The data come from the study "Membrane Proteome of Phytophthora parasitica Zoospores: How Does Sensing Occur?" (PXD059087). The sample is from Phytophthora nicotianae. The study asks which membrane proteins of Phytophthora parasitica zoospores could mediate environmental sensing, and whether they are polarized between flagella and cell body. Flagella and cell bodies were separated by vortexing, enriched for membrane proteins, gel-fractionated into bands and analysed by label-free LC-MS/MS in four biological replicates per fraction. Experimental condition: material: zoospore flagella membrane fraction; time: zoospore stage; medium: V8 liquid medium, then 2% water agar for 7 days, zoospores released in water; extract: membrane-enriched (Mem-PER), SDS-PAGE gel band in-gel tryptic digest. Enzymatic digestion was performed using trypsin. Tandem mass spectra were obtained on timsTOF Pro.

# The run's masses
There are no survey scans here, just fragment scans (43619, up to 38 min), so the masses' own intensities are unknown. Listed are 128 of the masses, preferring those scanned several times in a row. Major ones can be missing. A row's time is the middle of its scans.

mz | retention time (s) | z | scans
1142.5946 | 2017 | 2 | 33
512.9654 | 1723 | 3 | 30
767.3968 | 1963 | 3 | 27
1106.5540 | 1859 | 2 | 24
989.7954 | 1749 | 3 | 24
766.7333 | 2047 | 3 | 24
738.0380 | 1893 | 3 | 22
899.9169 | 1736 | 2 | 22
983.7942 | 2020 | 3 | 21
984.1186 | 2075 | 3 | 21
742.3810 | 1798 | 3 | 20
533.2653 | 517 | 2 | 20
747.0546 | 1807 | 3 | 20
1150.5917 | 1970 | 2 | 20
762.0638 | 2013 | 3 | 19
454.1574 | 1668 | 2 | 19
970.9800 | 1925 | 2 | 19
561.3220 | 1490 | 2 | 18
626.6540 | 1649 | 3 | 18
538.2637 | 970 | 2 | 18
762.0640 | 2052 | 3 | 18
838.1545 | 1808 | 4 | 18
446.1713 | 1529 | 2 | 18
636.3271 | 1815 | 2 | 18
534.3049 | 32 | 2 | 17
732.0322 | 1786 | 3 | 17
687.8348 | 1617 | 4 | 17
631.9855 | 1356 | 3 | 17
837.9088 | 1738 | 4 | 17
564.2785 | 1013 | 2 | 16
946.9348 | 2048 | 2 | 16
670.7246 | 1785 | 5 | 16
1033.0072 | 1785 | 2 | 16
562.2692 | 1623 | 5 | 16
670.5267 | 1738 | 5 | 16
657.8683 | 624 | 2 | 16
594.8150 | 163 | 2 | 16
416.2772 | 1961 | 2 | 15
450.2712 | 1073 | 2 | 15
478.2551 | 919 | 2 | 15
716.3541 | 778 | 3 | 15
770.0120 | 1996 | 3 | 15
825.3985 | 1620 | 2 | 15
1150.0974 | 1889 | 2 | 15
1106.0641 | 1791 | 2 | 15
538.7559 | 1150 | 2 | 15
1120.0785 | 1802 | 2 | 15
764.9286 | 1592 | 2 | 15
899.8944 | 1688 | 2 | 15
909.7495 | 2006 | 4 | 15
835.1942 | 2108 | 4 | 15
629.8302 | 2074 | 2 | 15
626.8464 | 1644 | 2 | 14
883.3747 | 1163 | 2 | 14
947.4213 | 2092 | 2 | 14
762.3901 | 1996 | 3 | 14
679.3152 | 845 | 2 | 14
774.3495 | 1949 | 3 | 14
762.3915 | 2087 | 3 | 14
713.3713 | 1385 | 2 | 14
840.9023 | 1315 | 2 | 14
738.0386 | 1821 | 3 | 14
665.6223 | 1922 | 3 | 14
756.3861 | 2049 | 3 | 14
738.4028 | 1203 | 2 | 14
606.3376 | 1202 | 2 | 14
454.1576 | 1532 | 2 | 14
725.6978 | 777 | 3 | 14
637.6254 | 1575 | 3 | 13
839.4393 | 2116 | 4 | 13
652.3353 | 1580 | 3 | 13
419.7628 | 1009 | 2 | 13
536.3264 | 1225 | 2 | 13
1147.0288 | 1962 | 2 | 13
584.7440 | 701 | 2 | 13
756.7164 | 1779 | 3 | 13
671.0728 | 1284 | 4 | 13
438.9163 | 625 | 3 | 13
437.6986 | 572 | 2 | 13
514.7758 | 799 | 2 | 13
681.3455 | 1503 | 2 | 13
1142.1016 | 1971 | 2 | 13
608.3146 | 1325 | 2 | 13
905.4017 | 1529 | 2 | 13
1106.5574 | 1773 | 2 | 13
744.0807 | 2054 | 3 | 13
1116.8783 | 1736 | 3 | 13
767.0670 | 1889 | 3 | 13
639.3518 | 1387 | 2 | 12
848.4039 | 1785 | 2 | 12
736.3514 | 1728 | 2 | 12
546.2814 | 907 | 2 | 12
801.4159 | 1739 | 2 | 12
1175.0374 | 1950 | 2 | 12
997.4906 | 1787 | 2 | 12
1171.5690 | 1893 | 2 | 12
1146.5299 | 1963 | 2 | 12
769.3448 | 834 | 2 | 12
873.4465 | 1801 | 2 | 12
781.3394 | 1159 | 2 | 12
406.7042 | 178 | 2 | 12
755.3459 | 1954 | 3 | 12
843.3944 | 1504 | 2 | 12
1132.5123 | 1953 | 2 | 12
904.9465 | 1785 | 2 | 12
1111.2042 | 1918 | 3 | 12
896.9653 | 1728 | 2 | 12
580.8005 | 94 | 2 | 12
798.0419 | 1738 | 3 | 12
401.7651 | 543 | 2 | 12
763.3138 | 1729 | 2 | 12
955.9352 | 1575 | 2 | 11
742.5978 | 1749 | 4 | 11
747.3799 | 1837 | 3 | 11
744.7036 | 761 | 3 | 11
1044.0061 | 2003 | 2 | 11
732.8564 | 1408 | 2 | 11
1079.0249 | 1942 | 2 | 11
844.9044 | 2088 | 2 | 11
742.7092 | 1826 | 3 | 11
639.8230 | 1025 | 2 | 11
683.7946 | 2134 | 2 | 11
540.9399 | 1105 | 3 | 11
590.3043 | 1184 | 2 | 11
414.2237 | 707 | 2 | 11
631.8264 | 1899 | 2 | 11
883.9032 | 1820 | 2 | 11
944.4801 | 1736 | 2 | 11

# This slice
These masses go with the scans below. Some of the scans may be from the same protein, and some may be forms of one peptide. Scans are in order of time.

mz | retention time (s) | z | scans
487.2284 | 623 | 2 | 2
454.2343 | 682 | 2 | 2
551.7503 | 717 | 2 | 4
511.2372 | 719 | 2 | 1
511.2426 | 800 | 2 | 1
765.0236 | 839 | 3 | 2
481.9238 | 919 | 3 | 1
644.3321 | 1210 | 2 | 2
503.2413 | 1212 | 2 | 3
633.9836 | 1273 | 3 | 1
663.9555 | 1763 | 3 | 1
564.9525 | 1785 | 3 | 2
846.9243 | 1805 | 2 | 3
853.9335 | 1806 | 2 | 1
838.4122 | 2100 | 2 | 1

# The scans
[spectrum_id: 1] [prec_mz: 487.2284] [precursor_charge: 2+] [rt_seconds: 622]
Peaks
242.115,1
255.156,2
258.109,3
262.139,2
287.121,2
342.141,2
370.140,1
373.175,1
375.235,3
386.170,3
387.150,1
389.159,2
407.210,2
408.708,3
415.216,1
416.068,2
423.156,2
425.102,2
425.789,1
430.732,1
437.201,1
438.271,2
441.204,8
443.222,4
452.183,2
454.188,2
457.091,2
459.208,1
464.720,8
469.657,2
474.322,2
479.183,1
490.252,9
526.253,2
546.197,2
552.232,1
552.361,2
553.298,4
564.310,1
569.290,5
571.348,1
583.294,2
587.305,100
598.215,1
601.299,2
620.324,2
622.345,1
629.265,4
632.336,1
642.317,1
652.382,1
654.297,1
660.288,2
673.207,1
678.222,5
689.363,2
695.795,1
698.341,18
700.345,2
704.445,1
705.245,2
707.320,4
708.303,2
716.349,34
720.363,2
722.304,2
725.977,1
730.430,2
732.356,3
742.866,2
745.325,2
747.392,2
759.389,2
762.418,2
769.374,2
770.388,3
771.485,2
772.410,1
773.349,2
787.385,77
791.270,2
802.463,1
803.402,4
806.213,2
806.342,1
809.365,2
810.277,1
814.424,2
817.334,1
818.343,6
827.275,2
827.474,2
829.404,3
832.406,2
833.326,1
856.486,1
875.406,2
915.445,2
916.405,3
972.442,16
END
Interpreted peaks: 262.139 is y2 +DK, 490.252 is y4 +DL, 587.305 is y5 +P, 716.349 is y6 +E, 787.385 is y7 +A, 258.109 is b3 +DAA, 387.150 is b4 +E, 569.290 is y5-H2O, 698.341 is y6-H2O, 769.374 is y7-H2O
Proposed peptides:
1) DAAEPDLDK | 99%

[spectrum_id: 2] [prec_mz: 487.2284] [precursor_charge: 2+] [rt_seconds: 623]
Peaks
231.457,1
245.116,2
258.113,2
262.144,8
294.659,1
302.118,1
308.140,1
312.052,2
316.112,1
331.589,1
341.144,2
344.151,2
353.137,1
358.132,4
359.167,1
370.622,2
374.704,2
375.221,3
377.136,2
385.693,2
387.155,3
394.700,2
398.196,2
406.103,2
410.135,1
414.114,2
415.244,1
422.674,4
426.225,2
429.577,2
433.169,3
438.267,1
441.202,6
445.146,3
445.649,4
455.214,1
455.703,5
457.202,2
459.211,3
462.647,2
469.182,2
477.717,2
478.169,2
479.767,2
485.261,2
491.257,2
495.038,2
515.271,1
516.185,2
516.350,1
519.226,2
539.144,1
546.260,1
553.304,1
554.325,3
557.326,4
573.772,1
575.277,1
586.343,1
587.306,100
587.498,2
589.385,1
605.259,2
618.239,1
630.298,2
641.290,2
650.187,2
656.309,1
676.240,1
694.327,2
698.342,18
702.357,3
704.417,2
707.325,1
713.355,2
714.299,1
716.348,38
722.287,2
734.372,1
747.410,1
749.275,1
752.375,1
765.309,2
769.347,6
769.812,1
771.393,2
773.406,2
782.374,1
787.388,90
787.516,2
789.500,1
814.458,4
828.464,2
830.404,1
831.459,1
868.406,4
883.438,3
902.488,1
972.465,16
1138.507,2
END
The same precursor as scan 1 and at about the same time. The peaks in common include that scan's b3, b4, y2, y5, y6 and y7.
Interpreted peaks: 262.144 is y2 +DK, 375.221 is y3 +L, 587.306 is y5 +PD, 716.348 is y6 +E, 787.388 is y7 +A, 258.113 is b3 +DAA, 387.155 is b4 +E, 245.116 is y2-NH3, 698.342 is y6-H2O, 441.202 is internal-PDLD, 455.214 is internal-EPDL
Proposed peptides:
1) DAAEPDLDK | 98%

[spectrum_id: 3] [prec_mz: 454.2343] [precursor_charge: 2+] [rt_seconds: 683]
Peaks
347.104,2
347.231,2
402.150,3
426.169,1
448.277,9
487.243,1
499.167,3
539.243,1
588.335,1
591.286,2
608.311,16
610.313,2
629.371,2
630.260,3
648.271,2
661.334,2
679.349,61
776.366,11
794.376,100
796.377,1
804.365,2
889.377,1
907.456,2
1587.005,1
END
Interpreted peaks: 347.231 is y3 +SLK, 448.277 is y4 +T, 608.311 is y5 +C(+57.02), 679.349 is y6 +A, 794.376 is y7 +D, 648.271 is b6, 591.286 is y5-NH3, 661.334 is y6-H2O, 776.366 is y7-H2O, 630.260 is b6-H2O, 907.456 is parent, 347.104 is internal-DAC(+57.02)
Proposed peptides:
1) LDAC(+57.02)TSLK | 99%

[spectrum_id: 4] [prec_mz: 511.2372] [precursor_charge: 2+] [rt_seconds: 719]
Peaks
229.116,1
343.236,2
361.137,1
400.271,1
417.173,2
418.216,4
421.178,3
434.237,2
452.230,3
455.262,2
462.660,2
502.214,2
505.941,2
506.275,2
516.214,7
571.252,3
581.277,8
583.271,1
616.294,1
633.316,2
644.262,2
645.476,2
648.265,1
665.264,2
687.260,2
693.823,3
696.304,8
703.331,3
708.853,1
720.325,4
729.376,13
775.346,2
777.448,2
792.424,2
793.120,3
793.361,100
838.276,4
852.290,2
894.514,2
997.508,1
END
Interpreted peaks: 434.237 is y4, 581.277 is y5 +M(+15.99), 696.304 is y6 +D, 793.361 is y7 +P, 229.116 is b2 +EV, 775.346 is y7-H2O, 516.214 is internal-PDM(+15.99)GV
Proposed peptides:
1) EVPDM(+15.99)GVMK | 80%
2) EVPDMGVM(+15.99)K | 10%
These differ only in where the modification sits.

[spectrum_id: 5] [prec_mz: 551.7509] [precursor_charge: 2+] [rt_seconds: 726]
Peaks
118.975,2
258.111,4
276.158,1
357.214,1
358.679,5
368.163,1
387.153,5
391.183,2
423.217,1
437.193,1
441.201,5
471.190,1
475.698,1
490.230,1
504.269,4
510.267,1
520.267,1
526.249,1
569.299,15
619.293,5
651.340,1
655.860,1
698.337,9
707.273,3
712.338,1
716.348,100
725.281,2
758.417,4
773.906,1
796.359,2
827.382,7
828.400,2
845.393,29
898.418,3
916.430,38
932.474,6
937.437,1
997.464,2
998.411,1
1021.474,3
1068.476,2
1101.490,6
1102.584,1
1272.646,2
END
Relative to scan 1, this peptide measures about 129.04 Da heavier. Shared peaks include that scan's b3 and b4. Shifted by that mass: scan 1's y2 to 391.183 (y3 here), y4 to 619.293 (y5 here), y5 to 716.348 (y6 here), y6 to 845.393 (y7 here), y7 to 916.430 (y8 here).
Interpreted peaks: 276.158 is y2 +KE, 391.183 is y3 +D, 504.269 is y4 +L, 619.293 is y5 +D, 716.348 is y6 +P, 358.679 is y6(2+), 845.393 is y7 +E, 916.430 is y8 +A, 258.111 is b3 +DAA, 387.153 is b4 +E, 698.337 is y6-H2O, 827.382 is y7-H2O, 898.418 is y8-H2O, 937.437 is b9-H2O, 357.214 is internal-LDK, 441.201 is internal-PDLD, 569.299 is internal-PDLDK
Proposed peptides:
1) DAAEPDLDKE | 99%

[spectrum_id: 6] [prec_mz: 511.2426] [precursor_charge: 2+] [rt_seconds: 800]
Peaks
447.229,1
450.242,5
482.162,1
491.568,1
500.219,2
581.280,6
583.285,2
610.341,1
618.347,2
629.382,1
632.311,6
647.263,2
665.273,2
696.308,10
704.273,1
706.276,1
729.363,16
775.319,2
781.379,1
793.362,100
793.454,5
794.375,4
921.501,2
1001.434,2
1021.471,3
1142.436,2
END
Interpreted peaks: 450.242 is y4, 581.280 is y5 +M, 696.308 is y6 +D, 793.362 is y7 +P, 632.311 is y6-CH4SO, 729.363 is y7-CH4SO, 1021.471 is parent, 500.219 is internal-PDMGV
Proposed peptides:
1) EVPDMGVM(+15.99)K | 90%

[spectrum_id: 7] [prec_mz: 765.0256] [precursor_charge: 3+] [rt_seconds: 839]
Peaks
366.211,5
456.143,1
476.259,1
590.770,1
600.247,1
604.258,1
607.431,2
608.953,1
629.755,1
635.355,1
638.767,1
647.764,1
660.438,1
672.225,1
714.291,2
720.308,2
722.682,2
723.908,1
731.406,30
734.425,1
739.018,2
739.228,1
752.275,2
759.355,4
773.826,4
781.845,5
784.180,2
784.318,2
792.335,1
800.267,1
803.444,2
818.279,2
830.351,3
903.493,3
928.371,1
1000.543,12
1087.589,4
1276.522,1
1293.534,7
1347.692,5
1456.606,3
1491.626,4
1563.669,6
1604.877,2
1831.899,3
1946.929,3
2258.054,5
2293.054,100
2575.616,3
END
Interpreted peaks: 731.406 is y7, 366.211 is y7(2+), 903.493 is y9 +TA, 1000.543 is y10 +P, 1087.589 is y11 +S, 1347.692 is y13 +PY, 818.279 is b7, 1293.534 is b11, 1491.626 is b13 +PT, 781.845 is b14(2+) +A, 830.351 is b15(2+) +P, 800.267 is b7-H2O, 928.371 is b8-H2O, 759.355 is parent-NH3(3+), 2293.054 is parent
Proposed peptides:
1) ESEDNNEKPYSPTAPGTSTIR | 90%

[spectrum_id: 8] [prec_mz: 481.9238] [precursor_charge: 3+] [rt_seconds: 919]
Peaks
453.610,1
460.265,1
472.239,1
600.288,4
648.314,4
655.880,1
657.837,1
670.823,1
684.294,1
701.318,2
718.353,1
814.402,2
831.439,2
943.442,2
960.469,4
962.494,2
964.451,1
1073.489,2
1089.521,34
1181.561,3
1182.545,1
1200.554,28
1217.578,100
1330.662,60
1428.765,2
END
Interpreted peaks: 460.265 is y3 +ERR, 718.353 is y5 +EE, 831.439 is y6 +L, 960.469 is y7 +E, 1089.521 is y8 +E, 1217.578 is y9 +Q, 1330.662 is y10 +L, 701.318 is y5-NH3, 814.402 is y6-NH3, 943.442 is y7-NH3, 1200.554 is y9-NH3, 600.288 is y9-H2O(2+)
Proposed peptides:
1) LLQEELEEERR | 99%

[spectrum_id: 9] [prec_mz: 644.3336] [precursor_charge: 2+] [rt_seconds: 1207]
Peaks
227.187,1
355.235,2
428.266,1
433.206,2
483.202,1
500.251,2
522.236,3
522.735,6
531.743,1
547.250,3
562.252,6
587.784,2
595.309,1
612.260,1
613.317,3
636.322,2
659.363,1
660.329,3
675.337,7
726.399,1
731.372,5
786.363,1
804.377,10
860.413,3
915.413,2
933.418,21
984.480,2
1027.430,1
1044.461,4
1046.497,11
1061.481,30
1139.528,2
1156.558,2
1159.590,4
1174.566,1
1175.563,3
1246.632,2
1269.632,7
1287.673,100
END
Compared with scan 8, the neutral mass is about 156.10 Da lighter. Moved by the same mass: that scan's y5 to 562.252 (y4 here), y6 to 675.337 (y5 here), y7 to 804.377 (y6 here), y8 to 933.418 (y7 here), y9 to 1061.481 (y8 here).
Interpreted peaks: 433.206 is y3 +EER, 562.252 is y4 +E, 675.337 is y5 +L, 804.377 is y6 +E, 933.418 is y7 +E, 1061.481 is y8 +Q, 1174.566 is y9 +L, 587.784 is y9(2+), 355.235 is b3 +LLQ, 613.317 is b5 +EE, 726.399 is b6 +L, 984.480 is b8 +EE, 786.363 is y6-H2O, 915.413 is y7-H2O, 1044.461 is y8-NH3, 522.236 is y8-H2O(2+), 522.735 is y8-NH3(2+), 1156.558 is y9-H2O, 595.309 is b5-H2O
Proposed peptides:
1) LLQEELEEER | 99%

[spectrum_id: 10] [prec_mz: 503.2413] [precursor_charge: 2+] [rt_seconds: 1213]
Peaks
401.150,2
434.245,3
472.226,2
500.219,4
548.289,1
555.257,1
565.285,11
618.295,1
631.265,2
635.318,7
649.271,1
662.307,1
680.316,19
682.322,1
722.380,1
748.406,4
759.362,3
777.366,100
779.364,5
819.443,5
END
Relative to scan 6, the neutral mass is about 16.00 Da lighter. Shifted by that mass: scan 6's y4 to 434.245, y5 to 565.285, y6 to 680.316, y7 to 777.366.
Interpreted peaks: 434.245 is y4, 565.285 is y5 +M, 680.316 is y6 +D, 777.366 is y7 +P, 662.307 is y6-H2O, 759.362 is y7-H2O, 401.150 is internal-PDMG, 500.219 is internal-PDMGV
Proposed peptides:
1) EVPDMGVMK | 99%

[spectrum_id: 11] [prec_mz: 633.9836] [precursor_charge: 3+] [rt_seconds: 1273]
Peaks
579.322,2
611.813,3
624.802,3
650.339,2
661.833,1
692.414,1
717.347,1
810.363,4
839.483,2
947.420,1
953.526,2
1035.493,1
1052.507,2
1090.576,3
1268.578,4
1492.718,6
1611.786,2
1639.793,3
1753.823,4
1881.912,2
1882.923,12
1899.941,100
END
Interpreted peaks: 650.339 is y6, 810.363 is y7 +C(+57.02), 947.420 is y8 +H, 579.322 is b5, 692.414 is b6 +L, 839.483 is b7 +F, 953.526 is b8 +N, 1090.576 is b9 +H, 1492.718 is b13, 1639.793 is b14 +F, 1753.823 is b15 +N, 1611.786 is a14, 1899.941 is parent
Proposed peptides:
1) LPRPDLFNHC(+57.02)GQGFNK | 99%

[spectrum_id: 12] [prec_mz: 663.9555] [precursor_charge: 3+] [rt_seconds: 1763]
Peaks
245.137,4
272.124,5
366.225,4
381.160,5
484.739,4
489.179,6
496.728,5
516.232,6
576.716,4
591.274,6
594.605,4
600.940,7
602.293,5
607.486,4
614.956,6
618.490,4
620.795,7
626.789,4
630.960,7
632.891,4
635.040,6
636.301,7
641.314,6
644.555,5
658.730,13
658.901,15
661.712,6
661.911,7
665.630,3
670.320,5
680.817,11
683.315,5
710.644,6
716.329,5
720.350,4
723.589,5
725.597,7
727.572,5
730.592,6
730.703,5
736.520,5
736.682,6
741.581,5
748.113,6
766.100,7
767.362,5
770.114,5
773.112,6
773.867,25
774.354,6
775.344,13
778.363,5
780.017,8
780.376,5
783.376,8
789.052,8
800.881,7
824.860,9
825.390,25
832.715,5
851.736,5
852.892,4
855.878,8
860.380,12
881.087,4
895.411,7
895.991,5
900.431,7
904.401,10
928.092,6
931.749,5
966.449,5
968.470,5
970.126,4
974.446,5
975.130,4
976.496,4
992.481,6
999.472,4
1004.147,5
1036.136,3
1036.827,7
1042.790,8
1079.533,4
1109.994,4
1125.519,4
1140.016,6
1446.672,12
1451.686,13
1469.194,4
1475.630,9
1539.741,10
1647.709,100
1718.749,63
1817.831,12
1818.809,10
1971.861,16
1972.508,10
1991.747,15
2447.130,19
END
Interpreted peaks: -
Proposed peptides: no peptide assigned

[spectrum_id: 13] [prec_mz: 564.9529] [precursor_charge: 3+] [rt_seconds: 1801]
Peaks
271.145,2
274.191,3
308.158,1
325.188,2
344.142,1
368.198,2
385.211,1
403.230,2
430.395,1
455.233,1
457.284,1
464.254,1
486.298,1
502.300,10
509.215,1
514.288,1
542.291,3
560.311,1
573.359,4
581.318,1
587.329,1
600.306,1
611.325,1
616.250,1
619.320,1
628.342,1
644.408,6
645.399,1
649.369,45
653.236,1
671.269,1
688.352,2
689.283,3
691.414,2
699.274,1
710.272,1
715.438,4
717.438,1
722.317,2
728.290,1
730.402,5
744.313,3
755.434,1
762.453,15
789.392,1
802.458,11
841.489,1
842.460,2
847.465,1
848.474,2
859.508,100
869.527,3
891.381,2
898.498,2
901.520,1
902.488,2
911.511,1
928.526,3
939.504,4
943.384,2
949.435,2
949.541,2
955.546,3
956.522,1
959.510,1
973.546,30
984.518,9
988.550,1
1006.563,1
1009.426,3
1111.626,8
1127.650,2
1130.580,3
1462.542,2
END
Interpreted peaks: 573.359 is y5, 644.408 is y6 +A, 715.438 is y7 +A, 949.541 is y9 +FS, 1006.563 is y10 +G, 616.250 is b5, 744.313 is b7 +AG, 891.381 is b8 +F, 988.550 is y10-H2O
Proposed peptides:
1) QQAC(+57.02)QAGFSAALELAK | 90%

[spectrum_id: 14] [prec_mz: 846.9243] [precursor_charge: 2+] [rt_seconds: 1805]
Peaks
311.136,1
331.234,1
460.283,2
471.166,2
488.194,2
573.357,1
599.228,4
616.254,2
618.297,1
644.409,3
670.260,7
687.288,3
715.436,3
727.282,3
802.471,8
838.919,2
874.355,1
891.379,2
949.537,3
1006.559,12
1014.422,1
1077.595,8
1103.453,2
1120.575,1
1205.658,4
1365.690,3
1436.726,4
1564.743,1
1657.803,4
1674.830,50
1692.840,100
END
The same neutral mass as scan 13, at another charge and at about the same time. Recurring here: scan 13's b5, b8, y5, y7, y9 and y10.
Interpreted peaks: 331.234 is y3 +LAK, 460.283 is y4 +E, 573.357 is y5 +L, 715.436 is y7 +AA, 802.471 is y8 +S, 949.537 is y9 +F, 1006.559 is y10 +G, 1077.595 is y11 +A, 1205.658 is y12 +Q, 1365.690 is y13 +C(+57.02), 1436.726 is y14 +A, 488.194 is b4, 616.254 is b5 +Q, 687.288 is b6 +A, 891.379 is b8 +GF, 311.136 is b3-NH3, 471.166 is b4-NH3, 599.228 is b5-NH3, 670.260 is b6-NH3, 727.282 is b7-NH3, 874.355 is b8-NH3, 1103.453 is b11-NH3, 1692.840 is parent
Proposed peptides:
1) QQAC(+57.02)QAGFSAALELAK | 99%

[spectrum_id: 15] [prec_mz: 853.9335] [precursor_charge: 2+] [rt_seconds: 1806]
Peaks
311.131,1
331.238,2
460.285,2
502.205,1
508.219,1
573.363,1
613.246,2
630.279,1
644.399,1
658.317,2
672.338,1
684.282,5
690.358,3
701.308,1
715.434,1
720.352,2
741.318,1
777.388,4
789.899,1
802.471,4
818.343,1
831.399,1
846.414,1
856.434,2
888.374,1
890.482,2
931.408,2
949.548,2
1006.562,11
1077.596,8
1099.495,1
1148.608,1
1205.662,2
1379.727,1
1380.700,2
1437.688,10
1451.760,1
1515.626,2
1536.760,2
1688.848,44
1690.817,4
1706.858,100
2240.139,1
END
Relative to scan 13, this peptide measures about 14.02 Da heavier. The peaks in common include that scan's y5, y6, y7, y9 and y10. Shifted by that mass: that scan's b5 to 630.279.
Interpreted peaks: 331.238 is y3 +LAK, 460.285 is y4 +E, 573.363 is y5 +L, 644.399 is y6 +A, 715.434 is y7 +A, 802.471 is y8 +S, 949.548 is y9 +F, 1006.562 is y10 +G, 1077.596 is y11 +A, 1205.662 is y12 +Q, 1379.727 is y13 +C(+71.04), 690.358 is y13(2+), 789.899 is y15(2+) +QA, 502.205 is b4, 630.279 is b5 +Q, 701.308 is b6 +A, 311.131 is b3-NH3, 613.246 is b5-NH3, 684.282 is b6-NH3, 888.374 is b8-NH3, 1706.858 is parent
Proposed peptides:
1) QQAC(+71.04)QAGFSAALELAK | 75%
2) something else | 25%

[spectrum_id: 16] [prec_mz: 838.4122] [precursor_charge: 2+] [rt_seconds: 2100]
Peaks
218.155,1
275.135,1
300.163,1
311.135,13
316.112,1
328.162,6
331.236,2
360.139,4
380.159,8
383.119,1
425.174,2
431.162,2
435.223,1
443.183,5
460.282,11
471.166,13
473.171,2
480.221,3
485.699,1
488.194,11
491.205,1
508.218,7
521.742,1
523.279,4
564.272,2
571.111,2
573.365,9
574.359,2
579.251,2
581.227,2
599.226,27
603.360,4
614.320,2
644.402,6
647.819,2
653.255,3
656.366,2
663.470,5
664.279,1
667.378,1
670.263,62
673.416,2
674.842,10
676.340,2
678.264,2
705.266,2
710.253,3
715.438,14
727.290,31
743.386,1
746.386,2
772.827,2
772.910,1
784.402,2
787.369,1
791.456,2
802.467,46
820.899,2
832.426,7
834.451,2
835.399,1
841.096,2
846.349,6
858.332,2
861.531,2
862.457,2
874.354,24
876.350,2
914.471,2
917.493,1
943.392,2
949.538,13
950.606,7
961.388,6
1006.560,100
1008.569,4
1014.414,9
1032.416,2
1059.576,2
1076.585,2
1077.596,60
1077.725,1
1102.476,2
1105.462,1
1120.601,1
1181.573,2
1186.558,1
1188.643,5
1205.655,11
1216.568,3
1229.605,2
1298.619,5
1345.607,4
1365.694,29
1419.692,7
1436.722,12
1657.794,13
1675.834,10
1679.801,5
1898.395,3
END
Compared with scan 14, this peptide measures about 17.02 Da lighter. The peaks in common include that scan's y7, y8, y9, y10, y11, y12, y13 and y14. Moved by the same mass: scan 14's b4 to 471.166, b5 to 599.226, b6 to 670.263, b8 to 874.354.
Interpreted peaks: 331.236 is y3 +LAK, 460.282 is y4 +E, 573.365 is y5 +L, 644.402 is y6 +A, 715.438 is y7 +A, 802.467 is y8 +S, 949.538 is y9 +F, 1006.560 is y10 +G, 1077.596 is y11 +A, 1205.655 is y12 +Q, 1365.694 is y13 +C(+57.02), 1436.722 is y14 +A, 311.135 is b3 +(-17.03)-QQA, 471.166 is b4 +C(+57.02), 599.226 is b5 +Q, 670.263 is b6 +A, 727.290 is b7 +G, 874.354 is b8 +F, 961.388 is b9 +S, 1032.416 is b10 +A, 1345.607 is b13 +ALE, 1059.576 is y11-H2O, 1188.643 is y12-NH3, 674.842 is y13-NH3(2+), 1419.692 is y14-NH3, 710.253 is b7-NH3, 1014.414 is b10-H2O, 488.194 is internal-QAC(+57.02)Q
Proposed peptides:
1) (-17.03)-QQAC(+57.02)QAGFSAALELAK | 99%

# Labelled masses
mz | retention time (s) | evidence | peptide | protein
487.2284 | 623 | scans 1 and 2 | DAAEPDLDK | Secreted protein (W2K8J4)
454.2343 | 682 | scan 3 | LDAC(+57.02)TSLK | Secreted protein (W2K8J4)
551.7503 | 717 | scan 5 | DAAEPDLDKE | Secreted protein (W2K8J4)
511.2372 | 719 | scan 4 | EVPDM(+15.99)GVMK (site uncertain) | Secreted protein (W2K8J4)
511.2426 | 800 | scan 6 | EVPDMGVM(+15.99)K | Secreted protein (W2K8J4)
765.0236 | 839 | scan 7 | ESEDNNEKPYSPTAPGTSTIR | PH domain-containing protein (W2MVG6)
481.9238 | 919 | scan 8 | LLQEELEEERR | PH domain-containing protein (W2MVG6)
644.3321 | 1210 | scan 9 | LLQEELEEER | PH domain-containing protein (W2MVG6)
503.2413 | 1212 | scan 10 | EVPDMGVMK | Secreted protein (W2K8J4)
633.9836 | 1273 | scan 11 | LPRPDLFNHC(+57.02)GQGFNK | Secreted protein (W2K8J4)
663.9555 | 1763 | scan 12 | unknown | -
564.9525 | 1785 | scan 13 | QQAC(+57.02)QAGFSAALELAK | Secreted protein (W2K8J4)
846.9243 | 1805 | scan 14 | QQAC(+57.02)QAGFSAALELAK | Secreted protein (W2K8J4)
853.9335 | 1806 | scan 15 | QQAC(+71.04)QAGFSAALELAK (uncertain) | Secreted protein (W2K8J4), if the peptide is right
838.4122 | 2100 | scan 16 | (-17.03)-QQAC(+57.02)QAGFSAALELAK | Secreted protein (W2K8J4)

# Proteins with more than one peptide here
- Scans 1, 2, 3, 4, 5, 6, 10, 11, 13, 14 and 16: 6 peptides of Secreted protein (AM587_10004158, W2K8J4). These scans cover residues 46-61, 73-81, 85-92 and 100-125 of its 197 residues. Scan 15 may belong here too.
- Scans 7, 8 and 9: 3 peptides of PH domain-containing protein (AM587_10010215, W2MVG6). These scans cover residues 325-345 and 353-363 of its 394 residues.